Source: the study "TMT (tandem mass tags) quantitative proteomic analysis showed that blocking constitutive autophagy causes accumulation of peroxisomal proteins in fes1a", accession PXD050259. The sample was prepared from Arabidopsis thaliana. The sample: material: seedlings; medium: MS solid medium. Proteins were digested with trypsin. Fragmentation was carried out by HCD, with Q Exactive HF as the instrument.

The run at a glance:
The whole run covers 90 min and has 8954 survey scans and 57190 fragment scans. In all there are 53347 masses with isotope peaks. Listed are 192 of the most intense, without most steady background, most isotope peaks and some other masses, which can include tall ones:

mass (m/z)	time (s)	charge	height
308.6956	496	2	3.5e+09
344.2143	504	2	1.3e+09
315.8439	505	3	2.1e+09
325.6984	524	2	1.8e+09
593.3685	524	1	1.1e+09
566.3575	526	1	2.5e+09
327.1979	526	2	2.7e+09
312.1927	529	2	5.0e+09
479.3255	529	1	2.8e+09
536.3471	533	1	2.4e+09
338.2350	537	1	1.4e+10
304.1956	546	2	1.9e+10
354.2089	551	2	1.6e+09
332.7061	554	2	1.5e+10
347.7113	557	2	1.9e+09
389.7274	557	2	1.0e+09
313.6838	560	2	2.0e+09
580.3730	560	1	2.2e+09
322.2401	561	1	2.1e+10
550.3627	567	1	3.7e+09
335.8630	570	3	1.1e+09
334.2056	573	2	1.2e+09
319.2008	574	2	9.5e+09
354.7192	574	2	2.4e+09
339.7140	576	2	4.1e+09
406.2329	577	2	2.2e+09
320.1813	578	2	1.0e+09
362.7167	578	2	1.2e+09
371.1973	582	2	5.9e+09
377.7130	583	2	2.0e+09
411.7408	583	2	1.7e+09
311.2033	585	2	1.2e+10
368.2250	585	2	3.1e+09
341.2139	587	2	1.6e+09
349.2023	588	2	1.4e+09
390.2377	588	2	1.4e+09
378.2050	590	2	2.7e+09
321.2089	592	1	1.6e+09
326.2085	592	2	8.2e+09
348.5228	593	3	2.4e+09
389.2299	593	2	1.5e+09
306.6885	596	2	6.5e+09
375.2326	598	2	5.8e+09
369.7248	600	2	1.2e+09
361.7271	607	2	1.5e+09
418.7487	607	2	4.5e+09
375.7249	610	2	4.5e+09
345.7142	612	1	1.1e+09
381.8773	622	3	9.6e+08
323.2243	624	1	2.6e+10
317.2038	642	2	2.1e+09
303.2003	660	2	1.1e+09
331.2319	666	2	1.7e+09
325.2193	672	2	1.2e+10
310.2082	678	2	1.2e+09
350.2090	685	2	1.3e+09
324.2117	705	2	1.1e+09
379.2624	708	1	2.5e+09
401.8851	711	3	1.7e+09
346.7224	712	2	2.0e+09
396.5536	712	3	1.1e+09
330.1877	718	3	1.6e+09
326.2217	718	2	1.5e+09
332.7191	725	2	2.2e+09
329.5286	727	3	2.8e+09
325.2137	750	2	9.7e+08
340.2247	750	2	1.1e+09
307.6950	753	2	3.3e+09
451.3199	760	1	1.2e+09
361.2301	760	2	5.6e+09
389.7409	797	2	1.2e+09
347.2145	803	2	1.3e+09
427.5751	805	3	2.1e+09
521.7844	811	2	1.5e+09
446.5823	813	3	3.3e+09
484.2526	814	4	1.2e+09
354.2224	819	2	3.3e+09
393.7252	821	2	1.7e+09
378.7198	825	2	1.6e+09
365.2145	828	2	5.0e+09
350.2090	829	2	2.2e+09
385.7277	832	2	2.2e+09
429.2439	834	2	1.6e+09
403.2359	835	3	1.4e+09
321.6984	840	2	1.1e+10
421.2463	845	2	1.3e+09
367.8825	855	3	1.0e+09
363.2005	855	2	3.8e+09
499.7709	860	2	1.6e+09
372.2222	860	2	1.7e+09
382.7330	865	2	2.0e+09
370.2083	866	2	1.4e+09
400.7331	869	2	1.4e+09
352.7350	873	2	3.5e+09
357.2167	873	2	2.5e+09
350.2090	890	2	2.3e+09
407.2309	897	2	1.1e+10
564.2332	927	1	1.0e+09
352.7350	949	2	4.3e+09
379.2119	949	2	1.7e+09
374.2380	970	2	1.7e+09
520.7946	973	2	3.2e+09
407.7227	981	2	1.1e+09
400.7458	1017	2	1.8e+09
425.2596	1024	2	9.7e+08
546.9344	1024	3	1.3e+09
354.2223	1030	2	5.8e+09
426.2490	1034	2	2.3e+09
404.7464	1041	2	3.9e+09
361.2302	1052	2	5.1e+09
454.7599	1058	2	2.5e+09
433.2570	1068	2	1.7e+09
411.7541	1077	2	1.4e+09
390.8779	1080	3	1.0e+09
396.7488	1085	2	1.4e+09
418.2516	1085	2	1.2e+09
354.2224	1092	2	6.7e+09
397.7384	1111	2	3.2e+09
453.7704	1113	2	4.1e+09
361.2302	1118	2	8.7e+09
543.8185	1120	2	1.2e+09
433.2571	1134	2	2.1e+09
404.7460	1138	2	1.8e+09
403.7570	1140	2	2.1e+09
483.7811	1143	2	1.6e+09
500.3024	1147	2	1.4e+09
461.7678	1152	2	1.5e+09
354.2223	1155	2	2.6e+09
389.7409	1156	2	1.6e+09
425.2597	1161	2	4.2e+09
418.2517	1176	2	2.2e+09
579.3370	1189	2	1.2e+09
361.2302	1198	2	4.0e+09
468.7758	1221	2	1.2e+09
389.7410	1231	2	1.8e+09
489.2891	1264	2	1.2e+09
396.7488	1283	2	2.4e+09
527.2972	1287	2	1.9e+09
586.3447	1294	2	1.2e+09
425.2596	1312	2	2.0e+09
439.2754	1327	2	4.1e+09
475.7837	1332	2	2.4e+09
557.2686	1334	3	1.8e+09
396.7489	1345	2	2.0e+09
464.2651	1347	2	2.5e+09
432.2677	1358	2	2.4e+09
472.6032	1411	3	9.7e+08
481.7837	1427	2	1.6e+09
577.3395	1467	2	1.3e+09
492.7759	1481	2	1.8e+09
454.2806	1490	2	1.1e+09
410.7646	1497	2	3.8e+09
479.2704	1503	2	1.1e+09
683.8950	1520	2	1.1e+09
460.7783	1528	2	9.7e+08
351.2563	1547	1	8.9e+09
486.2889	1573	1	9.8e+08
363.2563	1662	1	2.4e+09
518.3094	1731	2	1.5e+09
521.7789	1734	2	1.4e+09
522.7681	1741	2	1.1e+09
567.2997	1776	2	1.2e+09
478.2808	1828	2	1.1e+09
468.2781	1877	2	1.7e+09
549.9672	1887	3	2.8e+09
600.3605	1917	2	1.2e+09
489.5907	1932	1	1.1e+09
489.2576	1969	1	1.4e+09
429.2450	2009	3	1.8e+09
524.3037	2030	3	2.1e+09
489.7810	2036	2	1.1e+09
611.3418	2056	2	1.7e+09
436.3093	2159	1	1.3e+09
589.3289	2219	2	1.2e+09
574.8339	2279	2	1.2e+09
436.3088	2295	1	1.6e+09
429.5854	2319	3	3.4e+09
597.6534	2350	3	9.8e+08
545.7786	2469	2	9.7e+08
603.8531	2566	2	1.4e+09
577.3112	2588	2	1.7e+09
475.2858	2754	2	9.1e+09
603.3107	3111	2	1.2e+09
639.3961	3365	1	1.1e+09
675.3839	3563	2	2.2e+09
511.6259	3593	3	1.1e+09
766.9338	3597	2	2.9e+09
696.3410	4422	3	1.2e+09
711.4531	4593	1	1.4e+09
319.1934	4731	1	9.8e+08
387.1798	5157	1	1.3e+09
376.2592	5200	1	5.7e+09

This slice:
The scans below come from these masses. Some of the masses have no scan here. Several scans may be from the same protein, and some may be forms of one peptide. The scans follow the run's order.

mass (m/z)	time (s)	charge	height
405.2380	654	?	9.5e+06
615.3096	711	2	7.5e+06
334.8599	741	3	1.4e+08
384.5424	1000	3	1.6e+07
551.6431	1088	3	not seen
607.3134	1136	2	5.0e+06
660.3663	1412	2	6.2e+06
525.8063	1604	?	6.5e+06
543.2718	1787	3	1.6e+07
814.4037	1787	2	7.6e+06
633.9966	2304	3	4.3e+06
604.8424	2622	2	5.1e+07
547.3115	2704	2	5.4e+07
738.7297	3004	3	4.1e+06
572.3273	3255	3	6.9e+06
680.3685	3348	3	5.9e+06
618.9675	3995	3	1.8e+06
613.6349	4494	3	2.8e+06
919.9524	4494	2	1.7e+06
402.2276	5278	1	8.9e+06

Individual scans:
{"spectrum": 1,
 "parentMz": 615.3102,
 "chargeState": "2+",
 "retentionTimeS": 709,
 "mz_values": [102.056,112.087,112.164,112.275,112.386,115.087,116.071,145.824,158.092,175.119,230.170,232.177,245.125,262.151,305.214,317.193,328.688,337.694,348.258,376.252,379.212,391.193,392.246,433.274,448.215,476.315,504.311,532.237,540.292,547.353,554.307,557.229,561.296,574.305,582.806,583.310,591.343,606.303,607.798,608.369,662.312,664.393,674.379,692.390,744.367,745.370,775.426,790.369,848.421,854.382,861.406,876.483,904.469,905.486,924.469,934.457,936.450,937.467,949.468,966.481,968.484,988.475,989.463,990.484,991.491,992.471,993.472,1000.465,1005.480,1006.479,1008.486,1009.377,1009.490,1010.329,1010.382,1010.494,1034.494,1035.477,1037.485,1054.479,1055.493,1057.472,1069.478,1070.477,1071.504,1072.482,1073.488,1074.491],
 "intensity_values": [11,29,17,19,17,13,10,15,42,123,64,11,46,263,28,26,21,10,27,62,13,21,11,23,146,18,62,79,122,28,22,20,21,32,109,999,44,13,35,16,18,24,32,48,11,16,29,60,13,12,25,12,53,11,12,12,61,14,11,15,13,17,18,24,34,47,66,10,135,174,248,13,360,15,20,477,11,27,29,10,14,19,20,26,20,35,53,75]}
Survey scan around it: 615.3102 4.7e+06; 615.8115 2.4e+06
First choice: [TMTpro]-AGASTM[Oxidation]ESR - 99%
Source protein: Protein WEAK CHLOROPLAST MOVEMENT UNDER BLUE LIGHT 1 (WEB1, O48724) (or a close relative)
Peaks accounted for:
175.119,y1
262.151,y2
391.193,y3
376.252,b1
433.274,b2
504.311,b3
591.343,b4
692.390,b5
1055.493,b8
158.092,y1-NH3
245.125,y2-NH3
662.312,y6-CH4SO
790.369,y8-CH4SO
674.379,b5-H2O
775.426,b6-CH4SO
904.469,b7-CH4SO
1037.485,b8-H2O
348.258,a1
476.315,a3
664.393,a5
583.310,p-CH4SO(2+)
606.303,p-H2O(2+)
102.056,imm. E
112.087,imm. R-NH3
305.214,cleaved tag

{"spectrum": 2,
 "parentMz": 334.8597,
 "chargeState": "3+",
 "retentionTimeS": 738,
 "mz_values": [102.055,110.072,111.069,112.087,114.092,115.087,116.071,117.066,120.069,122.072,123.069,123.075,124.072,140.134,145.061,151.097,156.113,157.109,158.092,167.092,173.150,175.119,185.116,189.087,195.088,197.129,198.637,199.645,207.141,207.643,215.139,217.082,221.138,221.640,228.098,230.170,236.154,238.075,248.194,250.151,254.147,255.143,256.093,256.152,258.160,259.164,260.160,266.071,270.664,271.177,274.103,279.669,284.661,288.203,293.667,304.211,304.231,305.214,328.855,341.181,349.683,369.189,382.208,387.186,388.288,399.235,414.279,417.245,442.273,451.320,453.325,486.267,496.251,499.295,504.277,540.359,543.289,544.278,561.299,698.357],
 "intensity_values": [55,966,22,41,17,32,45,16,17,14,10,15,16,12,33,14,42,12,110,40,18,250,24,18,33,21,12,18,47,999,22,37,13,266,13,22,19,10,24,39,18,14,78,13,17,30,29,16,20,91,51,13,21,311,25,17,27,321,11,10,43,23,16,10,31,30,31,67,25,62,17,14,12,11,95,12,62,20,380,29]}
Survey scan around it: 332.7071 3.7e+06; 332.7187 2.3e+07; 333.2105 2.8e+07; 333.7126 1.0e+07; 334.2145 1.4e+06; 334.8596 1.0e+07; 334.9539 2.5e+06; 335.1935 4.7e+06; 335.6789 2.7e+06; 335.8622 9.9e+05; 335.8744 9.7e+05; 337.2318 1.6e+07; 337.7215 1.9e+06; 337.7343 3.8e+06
First choice: [Acetyl]-MVLIDTIR - 30%
Source protein: Uncharacterized protein F4M19_30 (F4M19_30, Q9LX63), if the peptide is right
Peaks accounted for:
175.119,y1
288.203,y2
504.277,y4
499.295,b4
157.109,y1-H2O
158.092,y1-NH3
271.177,y2-NH3
486.267,y4-H2O
328.855,p-H2O(3+)
112.087,imm. R-NH3

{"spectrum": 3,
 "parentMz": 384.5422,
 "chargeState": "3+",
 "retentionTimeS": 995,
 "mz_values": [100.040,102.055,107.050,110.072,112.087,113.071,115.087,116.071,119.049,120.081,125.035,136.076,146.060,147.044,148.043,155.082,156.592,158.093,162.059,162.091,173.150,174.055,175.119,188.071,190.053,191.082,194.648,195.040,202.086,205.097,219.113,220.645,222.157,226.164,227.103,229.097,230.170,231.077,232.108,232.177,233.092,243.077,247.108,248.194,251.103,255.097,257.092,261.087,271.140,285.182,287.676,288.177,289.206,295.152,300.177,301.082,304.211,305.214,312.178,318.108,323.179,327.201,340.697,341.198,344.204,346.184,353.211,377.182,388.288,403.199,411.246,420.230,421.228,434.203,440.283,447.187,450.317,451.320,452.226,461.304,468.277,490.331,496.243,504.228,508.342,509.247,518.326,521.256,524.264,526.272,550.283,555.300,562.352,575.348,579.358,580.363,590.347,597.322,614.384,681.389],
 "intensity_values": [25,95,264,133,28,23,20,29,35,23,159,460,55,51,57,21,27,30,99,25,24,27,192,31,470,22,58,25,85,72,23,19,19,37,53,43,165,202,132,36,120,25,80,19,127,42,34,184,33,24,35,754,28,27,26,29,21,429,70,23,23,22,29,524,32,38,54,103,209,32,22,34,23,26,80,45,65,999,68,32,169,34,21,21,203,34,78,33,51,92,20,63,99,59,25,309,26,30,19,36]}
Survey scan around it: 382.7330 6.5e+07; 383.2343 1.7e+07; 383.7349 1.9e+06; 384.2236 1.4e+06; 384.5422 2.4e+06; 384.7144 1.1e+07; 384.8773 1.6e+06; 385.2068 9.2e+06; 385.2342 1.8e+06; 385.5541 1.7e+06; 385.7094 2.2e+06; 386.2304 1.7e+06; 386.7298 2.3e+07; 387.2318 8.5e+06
First choice: [TMTpro]-YESGVHR - 90%
Source protein: Peptide chain release factor APG3, chloroplastic (APG3, Q8RX79)
Peaks accounted for:
175.119,y1
312.178,y2
156.592,y2(2+)
411.246,y3
555.300,y5
468.277,b1
597.322,b2
158.093,y1-NH3
295.152,y2-NH3
440.283,a1
102.055,imm. E
110.072,imm. H
112.087,imm. R-NH3
136.076,imm. Y
305.214,cleaved tag

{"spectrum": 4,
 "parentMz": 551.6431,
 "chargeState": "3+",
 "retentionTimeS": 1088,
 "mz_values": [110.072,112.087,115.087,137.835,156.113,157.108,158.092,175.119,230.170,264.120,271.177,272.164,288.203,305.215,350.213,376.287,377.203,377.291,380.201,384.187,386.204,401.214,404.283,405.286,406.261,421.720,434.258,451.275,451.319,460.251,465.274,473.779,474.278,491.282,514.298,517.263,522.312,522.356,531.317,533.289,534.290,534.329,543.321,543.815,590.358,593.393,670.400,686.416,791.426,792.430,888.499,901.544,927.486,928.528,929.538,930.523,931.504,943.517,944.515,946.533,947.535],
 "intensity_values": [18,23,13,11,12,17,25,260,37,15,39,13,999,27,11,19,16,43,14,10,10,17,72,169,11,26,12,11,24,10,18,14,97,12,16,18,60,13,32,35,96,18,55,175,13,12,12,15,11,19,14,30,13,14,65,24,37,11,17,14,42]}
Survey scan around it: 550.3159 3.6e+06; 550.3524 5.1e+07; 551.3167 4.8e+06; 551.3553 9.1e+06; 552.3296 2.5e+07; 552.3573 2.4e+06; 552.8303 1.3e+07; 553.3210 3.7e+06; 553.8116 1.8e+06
First choice: [TMTpro]-THSETAEAAK[TMTpro] - 90%
Source protein: Protein WEAK CHLOROPLAST MOVEMENT UNDER BLUE LIGHT 1 (WEB1, O48724)
Peaks accounted for:
451.319,y1
522.356,y2
593.393,y3
406.261,b1
543.321,b2
272.164,b2(2+)
380.201,b4(2+)
421.720,b5-H2O(2+)
110.072,imm. H
305.215,cleaved tag

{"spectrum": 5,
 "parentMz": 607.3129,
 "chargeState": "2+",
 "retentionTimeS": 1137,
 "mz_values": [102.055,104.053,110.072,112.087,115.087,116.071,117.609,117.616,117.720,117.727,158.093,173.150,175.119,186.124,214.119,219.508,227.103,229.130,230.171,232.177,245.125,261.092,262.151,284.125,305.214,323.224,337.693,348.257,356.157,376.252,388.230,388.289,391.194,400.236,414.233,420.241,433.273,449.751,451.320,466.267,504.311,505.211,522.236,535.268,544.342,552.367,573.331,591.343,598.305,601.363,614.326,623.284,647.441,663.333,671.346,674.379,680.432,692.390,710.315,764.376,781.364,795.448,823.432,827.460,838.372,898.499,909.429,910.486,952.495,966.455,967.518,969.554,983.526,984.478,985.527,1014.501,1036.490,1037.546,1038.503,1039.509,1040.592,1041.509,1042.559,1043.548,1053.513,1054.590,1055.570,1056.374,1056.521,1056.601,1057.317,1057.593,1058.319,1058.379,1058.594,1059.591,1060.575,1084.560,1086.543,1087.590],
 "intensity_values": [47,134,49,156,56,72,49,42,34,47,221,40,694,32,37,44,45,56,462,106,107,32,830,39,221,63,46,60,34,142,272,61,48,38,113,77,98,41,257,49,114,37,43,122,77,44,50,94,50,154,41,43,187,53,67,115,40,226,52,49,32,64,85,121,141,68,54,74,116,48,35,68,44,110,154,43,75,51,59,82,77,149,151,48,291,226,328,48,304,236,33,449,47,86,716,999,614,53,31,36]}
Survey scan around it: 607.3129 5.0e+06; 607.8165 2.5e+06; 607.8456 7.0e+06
Compared with scan 1, this peptide measures about 15.99 Da lighter. The peaks in common include scan 1's b1, b2, b3, b4, b5, y1, y2 and y3. Shifted by that mass: scan 1's b8 to 1039.509.
First choice: [TMTpro]-AGASTMESR - 99%
Source protein: Protein WEAK CHLOROPLAST MOVEMENT UNDER BLUE LIGHT 1 (WEB1, O48724) (or a close relative)
Peaks accounted for:
175.119,y1
262.151,y2
391.194,y3
522.236,y4
623.284,y5
710.315,y6
838.372,y8
376.252,b1
433.273,b2
504.311,b3
591.343,b4
692.390,b5
823.432,b6
1039.509,b8
158.093,y1-NH3
245.125,y2-NH3
505.211,y4-NH3
573.331,b4-H2O
674.379,b5-H2O
348.257,a1
598.305,p-H2O(2+)
102.055,imm. E
104.053,imm. M
112.087,imm. R-NH3
305.214,cleaved tag

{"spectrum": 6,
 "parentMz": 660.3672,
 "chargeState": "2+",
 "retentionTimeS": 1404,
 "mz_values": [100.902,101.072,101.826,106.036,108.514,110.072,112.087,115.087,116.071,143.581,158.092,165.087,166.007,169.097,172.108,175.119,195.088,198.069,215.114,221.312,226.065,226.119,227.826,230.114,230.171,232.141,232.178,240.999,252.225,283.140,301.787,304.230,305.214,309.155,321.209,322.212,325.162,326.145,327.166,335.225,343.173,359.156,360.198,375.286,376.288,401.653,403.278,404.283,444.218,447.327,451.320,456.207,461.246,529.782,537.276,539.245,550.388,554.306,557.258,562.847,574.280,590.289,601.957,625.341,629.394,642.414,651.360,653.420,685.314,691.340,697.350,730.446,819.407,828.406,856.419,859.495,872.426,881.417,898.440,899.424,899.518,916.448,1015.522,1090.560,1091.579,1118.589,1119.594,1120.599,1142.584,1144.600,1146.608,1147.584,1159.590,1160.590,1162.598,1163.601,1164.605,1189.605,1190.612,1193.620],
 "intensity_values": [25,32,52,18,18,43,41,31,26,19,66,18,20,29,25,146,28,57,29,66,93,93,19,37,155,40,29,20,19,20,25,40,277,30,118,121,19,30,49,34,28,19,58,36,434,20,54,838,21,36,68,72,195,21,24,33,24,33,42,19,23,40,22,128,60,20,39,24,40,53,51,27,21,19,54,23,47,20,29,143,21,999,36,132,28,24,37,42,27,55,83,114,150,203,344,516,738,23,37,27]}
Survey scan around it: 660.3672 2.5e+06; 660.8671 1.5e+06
First choice: [TMTpro]-VPQTETQGR - 99%
Source protein: Peptide chain release factor APG3, chloroplastic (APG3, Q8RX79)
Peaks accounted for:
175.119,y1
232.141,y2
360.198,y3
461.246,y4
590.289,y5
691.340,y6
916.448,y8
404.283,b1
629.394,b3
730.446,b4
158.092,y1-NH3
215.114,y2-NH3
343.173,y3-NH3
444.218,y4-NH3
898.440,y8-H2O
899.424,y8-NH3
376.288,a1
651.360,p-H2O(2+)
309.155,int PQT-H2O
327.166,int PQT
359.156,int QTE
456.207,int PQTE
557.258,int PQTET
685.314,int PQTETQ
101.072,imm. Q
112.087,imm. R-NH3
305.214,cleaved tag

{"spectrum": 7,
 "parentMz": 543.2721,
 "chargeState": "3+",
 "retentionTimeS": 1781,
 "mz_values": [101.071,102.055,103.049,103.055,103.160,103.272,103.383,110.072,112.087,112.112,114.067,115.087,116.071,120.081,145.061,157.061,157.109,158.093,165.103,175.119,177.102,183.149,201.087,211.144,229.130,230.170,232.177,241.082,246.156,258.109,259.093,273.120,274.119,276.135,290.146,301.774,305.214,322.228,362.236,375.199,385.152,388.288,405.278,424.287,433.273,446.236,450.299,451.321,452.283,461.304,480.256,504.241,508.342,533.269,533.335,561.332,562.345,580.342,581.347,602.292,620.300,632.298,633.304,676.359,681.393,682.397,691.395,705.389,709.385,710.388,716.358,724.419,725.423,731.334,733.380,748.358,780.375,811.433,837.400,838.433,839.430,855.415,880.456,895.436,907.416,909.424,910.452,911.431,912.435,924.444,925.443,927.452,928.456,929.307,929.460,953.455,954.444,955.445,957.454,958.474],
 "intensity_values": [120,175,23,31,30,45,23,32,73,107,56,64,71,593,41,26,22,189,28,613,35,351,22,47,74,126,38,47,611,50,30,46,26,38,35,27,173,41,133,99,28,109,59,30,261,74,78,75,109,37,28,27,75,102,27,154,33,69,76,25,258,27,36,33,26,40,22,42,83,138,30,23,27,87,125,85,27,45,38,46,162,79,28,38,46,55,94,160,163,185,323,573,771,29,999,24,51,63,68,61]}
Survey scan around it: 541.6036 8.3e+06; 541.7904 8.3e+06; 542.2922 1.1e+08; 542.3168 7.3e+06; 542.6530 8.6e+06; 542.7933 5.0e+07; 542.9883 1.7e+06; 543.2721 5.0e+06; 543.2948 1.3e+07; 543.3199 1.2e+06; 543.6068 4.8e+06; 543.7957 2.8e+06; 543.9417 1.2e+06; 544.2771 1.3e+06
First choice: [TMTpro]-GAQN[Deamidated]GFQSSGVDR - 99%
Source protein: Protein transport protein SEC23 F (SEC23F, Q8VXX0)
Peaks accounted for:
175.119,y1
290.146,y2
446.236,y4
533.269,y5
620.300,y6
748.358,y7
895.436,y8
362.236,b1
433.273,b2
561.332,b3
676.359,b4
733.380,b5
880.456,b6
157.109,y1-H2O
158.093,y1-NH3
273.120,y2-NH3
602.292,y6-H2O
731.334,y7-NH3
716.358,b5-NH3
405.278,a2
533.335,a3
705.389,a5
101.071,imm. Q
112.087,imm. R-NH3
120.081,imm. F
305.214,cleaved tag

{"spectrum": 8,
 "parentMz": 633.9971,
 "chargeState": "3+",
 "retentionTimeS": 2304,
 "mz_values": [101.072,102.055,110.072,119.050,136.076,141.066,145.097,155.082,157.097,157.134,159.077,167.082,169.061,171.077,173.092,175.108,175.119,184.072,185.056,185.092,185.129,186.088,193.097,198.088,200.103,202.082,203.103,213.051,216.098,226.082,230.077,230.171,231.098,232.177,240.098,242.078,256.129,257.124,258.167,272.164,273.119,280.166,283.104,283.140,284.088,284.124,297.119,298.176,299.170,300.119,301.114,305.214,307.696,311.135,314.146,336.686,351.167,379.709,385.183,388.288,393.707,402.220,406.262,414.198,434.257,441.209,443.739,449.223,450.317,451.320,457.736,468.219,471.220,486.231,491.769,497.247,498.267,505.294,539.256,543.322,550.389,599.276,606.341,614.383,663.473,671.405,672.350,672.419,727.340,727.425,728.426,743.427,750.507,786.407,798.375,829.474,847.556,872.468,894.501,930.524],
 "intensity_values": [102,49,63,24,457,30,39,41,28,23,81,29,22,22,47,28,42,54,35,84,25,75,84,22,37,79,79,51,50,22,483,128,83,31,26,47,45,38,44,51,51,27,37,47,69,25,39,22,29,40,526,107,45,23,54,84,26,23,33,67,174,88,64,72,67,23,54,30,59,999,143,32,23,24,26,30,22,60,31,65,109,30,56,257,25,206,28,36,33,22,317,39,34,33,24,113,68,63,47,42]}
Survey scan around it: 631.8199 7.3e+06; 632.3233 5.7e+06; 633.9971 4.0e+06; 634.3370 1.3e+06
First choice: NDALGQQATATTGGYK[TMTpro] - 99%
Source protein: Nicalin (At3g44330, A0A654FDL4)
Peaks accounted for:
451.320,y1
614.383,y2
307.696,y2(2+)
671.405,y3
728.426,y4
829.474,y5
930.524,y6
230.077,b2
301.114,b3
414.198,b4
471.220,b5
599.276,b6
727.340,b7
798.375,b8
213.051,b2-NH3
283.104,b3-H2O
284.088,b3-NH3
202.082,a2
273.119,a3
141.066,int TG-H2O
145.097,int AT-CO
155.082,int AT-H2O
157.134,int AL-CO
159.077,int TG
173.092,int AT
175.108,int TT-CO
185.092,int TT-H2O
185.129,int AL
186.088,int GQ
198.088,int TGG-H2O
200.103,int QA
203.103,int TT
216.098,int TGG
257.124,int QQ
299.170,int LGQ
314.146,int GQQ
385.183,int GQQA
101.072,imm. Q
136.076,imm. Y
305.214,cleaved tag

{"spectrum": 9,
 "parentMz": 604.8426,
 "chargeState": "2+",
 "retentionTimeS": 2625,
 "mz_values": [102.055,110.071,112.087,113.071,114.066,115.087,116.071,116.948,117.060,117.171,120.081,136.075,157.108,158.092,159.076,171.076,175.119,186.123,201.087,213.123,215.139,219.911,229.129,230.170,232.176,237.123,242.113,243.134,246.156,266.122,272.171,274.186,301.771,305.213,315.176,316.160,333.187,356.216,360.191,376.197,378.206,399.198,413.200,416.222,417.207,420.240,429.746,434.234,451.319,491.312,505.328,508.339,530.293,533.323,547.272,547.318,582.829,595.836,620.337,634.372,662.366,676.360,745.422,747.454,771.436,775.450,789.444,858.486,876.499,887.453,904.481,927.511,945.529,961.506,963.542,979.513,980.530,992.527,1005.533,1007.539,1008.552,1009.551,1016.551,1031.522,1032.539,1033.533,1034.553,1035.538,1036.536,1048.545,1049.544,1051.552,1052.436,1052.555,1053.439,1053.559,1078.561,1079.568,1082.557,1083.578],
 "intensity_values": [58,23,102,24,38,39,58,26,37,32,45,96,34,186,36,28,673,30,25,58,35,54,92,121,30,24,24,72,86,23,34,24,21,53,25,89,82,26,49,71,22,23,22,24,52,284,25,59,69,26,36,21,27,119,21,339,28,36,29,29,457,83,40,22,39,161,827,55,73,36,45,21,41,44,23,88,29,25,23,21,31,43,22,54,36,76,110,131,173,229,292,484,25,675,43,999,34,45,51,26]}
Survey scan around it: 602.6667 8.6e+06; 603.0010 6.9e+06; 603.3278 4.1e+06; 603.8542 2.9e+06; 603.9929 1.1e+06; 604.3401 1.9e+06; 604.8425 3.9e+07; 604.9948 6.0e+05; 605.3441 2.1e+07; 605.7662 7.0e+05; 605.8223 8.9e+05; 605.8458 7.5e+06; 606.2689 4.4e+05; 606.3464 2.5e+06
First choice: [TMTpro]-DIELTSAR - 99%
Source protein: Peptide chain release factor APG3, chloroplastic (APG3, Q8RX79)
Peaks accounted for:
175.119,y1
246.156,y2
333.187,y3
434.234,y4
547.318,y5
676.360,y6
789.444,y7
420.240,b1
533.323,b2
662.366,b3
775.450,b4
876.499,b5
157.108,y1-H2O
158.092,y1-NH3
229.129,y2-NH3
315.176,y3-H2O
316.160,y3-NH3
416.222,y4-H2O
417.207,y4-NH3
530.293,y5-NH3
771.436,y7-H2O
858.486,b5-H2O
1016.551,b7-H2O
505.328,a2
634.372,a3
747.454,a4
595.836,p-H2O(2+)
159.076,int SA
215.139,int LT
243.134,int IE
356.216,int IEL
102.055,imm. E
112.087,imm. R-NH3
305.213,cleaved tag

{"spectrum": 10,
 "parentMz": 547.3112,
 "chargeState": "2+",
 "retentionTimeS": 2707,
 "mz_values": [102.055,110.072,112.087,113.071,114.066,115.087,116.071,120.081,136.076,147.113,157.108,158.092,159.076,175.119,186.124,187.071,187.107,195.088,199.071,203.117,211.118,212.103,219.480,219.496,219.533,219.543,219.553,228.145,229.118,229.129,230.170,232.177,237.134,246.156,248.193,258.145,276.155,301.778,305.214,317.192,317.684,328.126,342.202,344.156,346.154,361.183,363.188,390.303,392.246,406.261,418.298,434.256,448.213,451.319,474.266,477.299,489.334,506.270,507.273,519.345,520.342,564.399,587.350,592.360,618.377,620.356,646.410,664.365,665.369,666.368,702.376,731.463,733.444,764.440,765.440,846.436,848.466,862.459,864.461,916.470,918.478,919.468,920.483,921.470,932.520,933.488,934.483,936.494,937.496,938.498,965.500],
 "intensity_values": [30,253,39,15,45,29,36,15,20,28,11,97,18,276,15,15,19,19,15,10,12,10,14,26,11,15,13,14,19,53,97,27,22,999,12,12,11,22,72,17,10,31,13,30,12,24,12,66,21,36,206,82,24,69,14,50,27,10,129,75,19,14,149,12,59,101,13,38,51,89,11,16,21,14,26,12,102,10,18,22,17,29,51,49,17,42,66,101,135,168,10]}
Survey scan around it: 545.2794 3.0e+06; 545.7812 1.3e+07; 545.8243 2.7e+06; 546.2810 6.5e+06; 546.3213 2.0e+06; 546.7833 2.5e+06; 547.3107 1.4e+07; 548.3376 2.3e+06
First choice: [TMTpro]-SDLLDAR - 95% / [TMTpro]-SDIIDAR - 5%
The sequence fits with Ile and with Leu.
Source protein: Ras-related protein RABF2b (RABF2B, Q9SN68) (or a close relative)
Peaks accounted for (first sequence):
175.119,y1
246.156,y2
361.183,y3
474.266,y4
587.350,y5
702.376,y6
392.246,b1
507.273,b2
620.356,b3
733.444,b4
848.466,b5
157.108,y1-H2O
158.092,y1-NH3
228.145,y2-H2O
229.129,y2-NH3
344.156,y3-NH3
592.360,a3
159.076,int DA-CO
187.071,int DA
229.118,int DL
342.202,int DLL
112.087,imm. R-NH3
305.214,cleaved tag

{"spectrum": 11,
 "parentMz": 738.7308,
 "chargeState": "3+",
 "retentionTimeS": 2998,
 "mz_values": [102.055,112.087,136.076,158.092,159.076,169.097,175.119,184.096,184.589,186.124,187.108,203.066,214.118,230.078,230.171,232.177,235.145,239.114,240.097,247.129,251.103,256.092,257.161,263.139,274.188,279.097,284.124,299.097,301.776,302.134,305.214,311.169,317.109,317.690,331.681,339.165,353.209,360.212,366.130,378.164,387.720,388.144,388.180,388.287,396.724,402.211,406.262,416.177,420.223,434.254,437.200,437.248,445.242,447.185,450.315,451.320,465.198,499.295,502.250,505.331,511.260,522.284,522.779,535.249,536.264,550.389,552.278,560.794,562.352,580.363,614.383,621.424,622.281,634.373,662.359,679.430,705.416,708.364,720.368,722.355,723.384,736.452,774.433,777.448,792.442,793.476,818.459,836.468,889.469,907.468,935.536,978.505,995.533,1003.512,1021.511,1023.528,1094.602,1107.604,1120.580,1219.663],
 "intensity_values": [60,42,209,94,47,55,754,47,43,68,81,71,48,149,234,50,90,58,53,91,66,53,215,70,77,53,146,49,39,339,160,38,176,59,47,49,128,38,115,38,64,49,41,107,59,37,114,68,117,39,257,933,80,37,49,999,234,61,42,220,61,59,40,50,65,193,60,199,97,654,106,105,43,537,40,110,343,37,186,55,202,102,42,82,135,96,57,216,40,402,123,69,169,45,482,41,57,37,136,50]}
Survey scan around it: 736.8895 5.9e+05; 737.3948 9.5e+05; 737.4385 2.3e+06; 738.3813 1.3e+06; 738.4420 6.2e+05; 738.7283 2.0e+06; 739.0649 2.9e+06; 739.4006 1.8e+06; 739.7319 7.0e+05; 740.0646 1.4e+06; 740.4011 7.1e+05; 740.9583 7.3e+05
First choice: [TMTpro]-TVEASDNVVSDNVEK[TMTpro] - 99%
Source protein: Protein WEAK CHLOROPLAST MOVEMENT UNDER BLUE LIGHT 1 (WEB1, O48724)
Peaks accounted for:
451.320,y1
580.363,y2
679.430,y3
793.476,y4
995.533,y6
1094.602,y7
406.262,b1
505.331,b2
634.373,b3
705.416,b4
792.442,b5
907.468,b6
1021.511,b7
1120.580,b8
562.352,y2-H2O
978.505,y6-NH3
774.433,b5-H2O
284.124,int VSD-H2O
299.097,int SDN-H2O
302.134,int VSD
317.109,int SDN
388.144,int ASDN
416.177,int SDNV
102.055,imm. E
305.214,cleaved tag

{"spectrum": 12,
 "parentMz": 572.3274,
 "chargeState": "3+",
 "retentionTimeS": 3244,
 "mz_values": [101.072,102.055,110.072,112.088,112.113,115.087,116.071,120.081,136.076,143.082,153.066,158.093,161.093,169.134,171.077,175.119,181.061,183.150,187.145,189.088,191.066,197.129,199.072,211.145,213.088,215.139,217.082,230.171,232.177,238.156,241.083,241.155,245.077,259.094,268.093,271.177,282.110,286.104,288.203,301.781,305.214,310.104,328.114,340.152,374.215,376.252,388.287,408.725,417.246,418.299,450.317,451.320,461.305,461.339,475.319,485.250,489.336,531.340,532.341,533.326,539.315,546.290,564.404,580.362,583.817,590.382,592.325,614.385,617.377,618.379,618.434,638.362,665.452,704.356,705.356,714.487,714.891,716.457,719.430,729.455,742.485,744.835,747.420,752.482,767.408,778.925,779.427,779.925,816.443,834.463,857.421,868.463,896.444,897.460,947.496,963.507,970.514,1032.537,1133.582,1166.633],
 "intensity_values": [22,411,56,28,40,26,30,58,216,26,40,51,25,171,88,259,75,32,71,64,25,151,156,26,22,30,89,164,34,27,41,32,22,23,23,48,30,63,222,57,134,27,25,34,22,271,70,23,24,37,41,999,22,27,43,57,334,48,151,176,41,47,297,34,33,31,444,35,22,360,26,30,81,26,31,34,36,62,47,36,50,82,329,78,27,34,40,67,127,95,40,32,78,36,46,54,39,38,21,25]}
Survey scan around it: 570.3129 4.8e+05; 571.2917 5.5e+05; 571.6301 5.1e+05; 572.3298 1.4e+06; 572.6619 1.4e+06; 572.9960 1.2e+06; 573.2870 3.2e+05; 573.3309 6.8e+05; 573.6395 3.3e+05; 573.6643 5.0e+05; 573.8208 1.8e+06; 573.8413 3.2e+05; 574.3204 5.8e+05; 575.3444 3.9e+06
First choice: [TMTpro]-ALEESESTLK[TMTpro] - 99%
Source protein: Protein WEAK CHLOROPLAST MOVEMENT UNDER BLUE LIGHT 1 (WEB1, O48724)
Peaks accounted for:
451.320,y1
564.404,y2
665.452,y3
752.482,y4
376.252,b1
489.336,b2
618.379,b3
747.420,b4
816.443,b5-H2O
461.339,a2
590.382,a3
719.430,a4
102.055,imm. E
305.214,cleaved tag

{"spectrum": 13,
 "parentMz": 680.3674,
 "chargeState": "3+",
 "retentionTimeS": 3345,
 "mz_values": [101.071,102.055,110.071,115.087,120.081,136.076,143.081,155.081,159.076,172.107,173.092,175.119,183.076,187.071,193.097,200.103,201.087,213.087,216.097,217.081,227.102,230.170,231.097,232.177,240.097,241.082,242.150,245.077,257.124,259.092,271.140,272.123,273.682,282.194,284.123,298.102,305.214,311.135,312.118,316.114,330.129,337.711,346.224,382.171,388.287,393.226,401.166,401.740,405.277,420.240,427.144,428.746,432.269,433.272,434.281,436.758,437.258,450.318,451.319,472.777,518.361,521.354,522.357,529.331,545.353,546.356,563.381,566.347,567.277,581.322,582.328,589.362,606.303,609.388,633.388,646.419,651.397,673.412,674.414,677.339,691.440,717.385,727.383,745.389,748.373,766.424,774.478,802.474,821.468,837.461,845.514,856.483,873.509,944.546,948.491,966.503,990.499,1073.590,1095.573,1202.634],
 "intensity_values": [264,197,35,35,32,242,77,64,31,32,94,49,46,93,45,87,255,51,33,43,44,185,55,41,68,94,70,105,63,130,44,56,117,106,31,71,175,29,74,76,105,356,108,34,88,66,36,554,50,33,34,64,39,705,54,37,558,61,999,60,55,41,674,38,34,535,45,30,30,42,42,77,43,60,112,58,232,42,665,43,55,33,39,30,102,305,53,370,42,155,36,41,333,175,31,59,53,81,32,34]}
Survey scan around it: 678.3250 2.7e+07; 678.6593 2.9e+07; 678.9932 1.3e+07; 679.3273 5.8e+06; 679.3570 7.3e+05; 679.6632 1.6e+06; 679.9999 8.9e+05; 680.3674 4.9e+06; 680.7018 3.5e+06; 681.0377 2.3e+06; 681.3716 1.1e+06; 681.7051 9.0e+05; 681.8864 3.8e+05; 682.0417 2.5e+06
First choice: [TMTpro]-QLQQAAEEADEAK[TMTpro] - 99%
Source protein: Protein WEAK CHLOROPLAST MOVEMENT UNDER BLUE LIGHT 1 (WEB1, O48724)
Peaks accounted for:
451.319,y1
522.357,y2
651.397,y3
766.424,y4
837.461,y5
966.503,y6
433.272,b1
546.356,b2
674.414,b3
802.474,b4
873.509,b5
944.546,b6
1073.590,b7
1202.634,b8
633.388,y3-H2O
948.491,y6-H2O
529.331,b2-NH3
856.483,b5-NH3
405.277,a1
518.361,a2
646.419,a3
774.478,a4
845.514,a5
115.087,int AA-CO
143.081,int AA
159.076,int AD-CO
172.107,int QA-CO
173.092,int AE-CO
183.076,int AE-H2O
187.071,int AD
200.103,int QA
201.087,int AE
217.081,int DE-CO
231.097,int EE-CO
241.082,int EE-H2O
242.150,int LQ
245.077,int DE
257.124,int QQ
259.092,int EE
271.140,int QAA
272.123,int AAE
298.102,int EAD-H2O
312.118,int AEE-H2O
316.114,int EAD
330.129,int AEE
401.166,int AAEE
101.071,imm. Q
102.055,imm. E
305.214,cleaved tag

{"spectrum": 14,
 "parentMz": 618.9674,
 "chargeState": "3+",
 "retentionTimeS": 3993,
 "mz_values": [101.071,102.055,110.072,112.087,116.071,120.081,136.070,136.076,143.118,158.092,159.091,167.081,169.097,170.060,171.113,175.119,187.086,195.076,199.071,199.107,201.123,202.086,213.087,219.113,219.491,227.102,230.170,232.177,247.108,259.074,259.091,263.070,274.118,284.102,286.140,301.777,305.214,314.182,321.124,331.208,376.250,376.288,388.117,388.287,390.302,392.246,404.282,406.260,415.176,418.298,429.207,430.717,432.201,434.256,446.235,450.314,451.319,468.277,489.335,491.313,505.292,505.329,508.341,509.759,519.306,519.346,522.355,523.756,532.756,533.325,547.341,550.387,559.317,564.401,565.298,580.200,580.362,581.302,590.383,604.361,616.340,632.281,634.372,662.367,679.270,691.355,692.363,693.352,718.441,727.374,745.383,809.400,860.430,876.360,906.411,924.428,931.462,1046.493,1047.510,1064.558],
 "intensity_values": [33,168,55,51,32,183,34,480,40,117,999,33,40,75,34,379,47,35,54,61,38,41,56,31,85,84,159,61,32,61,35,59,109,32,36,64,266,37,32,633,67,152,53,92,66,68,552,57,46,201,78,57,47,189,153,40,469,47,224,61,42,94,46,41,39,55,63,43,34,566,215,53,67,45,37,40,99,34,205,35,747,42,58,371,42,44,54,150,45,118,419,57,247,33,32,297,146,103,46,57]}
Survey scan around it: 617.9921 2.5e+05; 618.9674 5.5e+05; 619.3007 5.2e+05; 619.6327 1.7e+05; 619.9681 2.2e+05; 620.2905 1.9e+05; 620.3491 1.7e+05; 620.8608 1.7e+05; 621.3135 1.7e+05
First choice: [TMTpro]-VEEM[Oxidation]DWEGIDGVR - 99%
Source protein: Protein transport protein SEC23 F (SEC23F, Q8VXX0)
Peaks accounted for:
175.119,y1
331.208,y3
446.235,y4
559.317,y5
616.340,y6
745.383,y7
931.462,y8
1046.493,y9
404.282,b1
533.325,b2
662.367,b3
809.400,b4
924.428,b5
158.092,y1-NH3
314.182,y3-NH3
429.207,y4-NH3
727.374,y7-H2O
860.430,b5-CH4SO
906.411,b5-H2O
376.288,a1
505.329,a2
634.372,a3
143.118,int GI-CO
171.113,int GI
259.091,int EE
263.070,int M[Oxidation]D
286.140,int GID
102.055,imm. E
112.087,imm. R-NH3
159.091,imm. W
305.214,cleaved tag

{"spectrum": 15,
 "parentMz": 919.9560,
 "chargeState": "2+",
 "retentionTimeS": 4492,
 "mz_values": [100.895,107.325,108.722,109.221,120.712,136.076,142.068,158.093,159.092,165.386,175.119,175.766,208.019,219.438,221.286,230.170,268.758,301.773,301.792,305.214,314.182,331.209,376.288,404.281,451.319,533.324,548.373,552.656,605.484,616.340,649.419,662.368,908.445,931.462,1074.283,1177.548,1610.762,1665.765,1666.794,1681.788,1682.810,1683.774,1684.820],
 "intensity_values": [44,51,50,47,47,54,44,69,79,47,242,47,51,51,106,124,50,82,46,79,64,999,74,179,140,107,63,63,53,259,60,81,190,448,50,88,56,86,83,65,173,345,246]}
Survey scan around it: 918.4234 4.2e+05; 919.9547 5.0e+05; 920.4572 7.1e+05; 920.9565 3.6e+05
Relative to scan 14, the neutral mass is about 15.98 Da lighter. The peaks in common include scan 14's b1, b2, b3, y1, y3, y6 and y8.
First choice: [TMTpro]-VEEMDWEGIDGVR - 90%
Source protein: Protein transport protein SEC23 F (SEC23F, Q8VXX0)
Peaks accounted for:
175.119,y1
331.209,y3
616.340,y6
931.462,y8
404.281,b1
533.324,b2
662.368,b3
158.093,y1-NH3
314.182,y3-NH3
376.288,a1
159.092,imm. W
305.214,cleaved tag

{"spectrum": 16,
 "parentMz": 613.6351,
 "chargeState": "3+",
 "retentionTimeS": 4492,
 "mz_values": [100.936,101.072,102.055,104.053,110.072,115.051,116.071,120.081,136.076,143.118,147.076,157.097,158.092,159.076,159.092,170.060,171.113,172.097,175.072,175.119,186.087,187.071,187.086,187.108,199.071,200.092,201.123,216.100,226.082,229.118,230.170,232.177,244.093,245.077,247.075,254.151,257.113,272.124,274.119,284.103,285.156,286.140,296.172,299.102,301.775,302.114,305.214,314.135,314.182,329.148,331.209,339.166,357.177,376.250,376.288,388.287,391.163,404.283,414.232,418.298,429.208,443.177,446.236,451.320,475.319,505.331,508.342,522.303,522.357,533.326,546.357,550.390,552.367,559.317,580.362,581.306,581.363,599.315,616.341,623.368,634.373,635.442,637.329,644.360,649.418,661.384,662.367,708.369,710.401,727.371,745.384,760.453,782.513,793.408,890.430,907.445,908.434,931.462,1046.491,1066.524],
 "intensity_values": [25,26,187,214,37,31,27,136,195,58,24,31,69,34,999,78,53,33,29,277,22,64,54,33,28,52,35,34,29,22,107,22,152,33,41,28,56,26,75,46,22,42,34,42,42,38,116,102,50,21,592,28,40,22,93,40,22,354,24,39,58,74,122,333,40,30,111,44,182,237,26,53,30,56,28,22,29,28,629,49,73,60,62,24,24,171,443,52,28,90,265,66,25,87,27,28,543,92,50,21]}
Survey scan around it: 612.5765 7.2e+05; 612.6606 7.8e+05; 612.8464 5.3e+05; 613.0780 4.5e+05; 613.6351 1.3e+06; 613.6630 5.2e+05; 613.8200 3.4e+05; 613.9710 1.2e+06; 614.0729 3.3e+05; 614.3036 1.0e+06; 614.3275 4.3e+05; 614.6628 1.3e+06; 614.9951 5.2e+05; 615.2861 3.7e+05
The same neutral mass as scan 15, in a different charge state and at about the same time. The peaks in common include scan 15's b1, b2, b3, y1, y3, y6 and y8.
First choice: [TMTpro]-VEEMDWEGIDGVR - 99%
Source protein: Protein transport protein SEC23 F (SEC23F, Q8VXX0)
Peaks accounted for:
175.119,y1
331.209,y3
446.236,y4
559.317,y5
616.341,y6
745.384,y7
931.462,y8
1046.491,y9
404.283,b1
533.326,b2
662.367,b3
793.408,b4
908.434,b5
158.092,y1-NH3
314.182,y3-NH3
429.208,y4-NH3
599.315,y6-NH3
727.371,y7-H2O
644.360,b3-H2O
890.430,b5-H2O
376.288,a1
505.331,a2
634.373,a3
143.118,int GI-CO
157.097,int GV
159.076,int EG-CO
171.113,int GI
187.071,int EG
201.123,int ID-CO
229.118,int ID
247.075,int MD
272.124,int DGV
274.119,int DW-CO
286.140,int GID
302.114,int DW
102.055,imm. E
104.053,imm. M
159.092,imm. W
305.214,cleaved tag

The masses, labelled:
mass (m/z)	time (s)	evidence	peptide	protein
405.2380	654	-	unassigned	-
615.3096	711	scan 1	[TMTpro]-AGASTM[Oxidation]ESR	WEB1 (or a close relative)
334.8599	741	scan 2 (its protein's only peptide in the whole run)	[Acetyl]-MVLIDTIR (only a guess)	Uncharacterized protein F4M19_30 (Q9LX63), if the peptide is right (rests on one peptide)
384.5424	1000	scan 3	[TMTpro]-YESGVHR	APG3
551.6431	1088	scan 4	[TMTpro]-THSETAEAAK[TMTpro]	WEB1
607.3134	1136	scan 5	[TMTpro]-AGASTMESR	WEB1 (or a close relative)
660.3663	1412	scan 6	[TMTpro]-VPQTETQGR	APG3
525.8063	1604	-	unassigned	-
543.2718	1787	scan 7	[TMTpro]-GAQN[Deamidated]GFQSSGVDR	SEC23F
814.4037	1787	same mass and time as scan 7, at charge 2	[TMTpro]-GAQN[Deamidated]GFQSSGVDR	SEC23F
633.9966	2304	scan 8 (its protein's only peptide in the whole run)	NDALGQQATATTGGYK[TMTpro]	Nicalin (A0A654FDL4) (rests on one peptide)
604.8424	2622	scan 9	[TMTpro]-DIELTSAR	APG3
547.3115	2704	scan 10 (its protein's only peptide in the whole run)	[TMTpro]-SDLLDAR	RABF2B (or a close relative) (rests on one peptide)
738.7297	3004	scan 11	[TMTpro]-TVEASDNVVSDNVEK[TMTpro]	WEB1
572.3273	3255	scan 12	[TMTpro]-ALEESESTLK[TMTpro]	WEB1
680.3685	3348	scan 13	[TMTpro]-QLQQAAEEADEAK[TMTpro]	WEB1
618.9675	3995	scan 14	[TMTpro]-VEEM[Oxidation]DWEGIDGVR	SEC23F
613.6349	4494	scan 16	[TMTpro]-VEEMDWEGIDGVR	SEC23F
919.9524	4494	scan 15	[TMTpro]-VEEMDWEGIDGVR	SEC23F
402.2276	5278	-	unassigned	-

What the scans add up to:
- Scans 1, 4, 5, 11, 12 and 13: 5 peptides of Protein WEAK CHLOROPLAST MOVEMENT UNDER BLUE LIGHT 1 (WEB1, O48724). These scans cover residues 6-20, 217-226, 552-564, 586-594 and 618-627 of its 807 residues. 1 of the peptides could also come from a close relative.
- Scans 3, 6 and 9: 3 peptides of Peptide chain release factor APG3, chloroplastic (APG3, Q8RX79). These scans cover residues 233-239, 243-251 and 276-283 of its 422 residues.
- Scans 7, 14, 15 and 16: 2 peptides of Protein transport protein SEC23 F (SEC23F, Q8VXX0). These scans cover residues 10-22 and 226-238 of its 772 residues.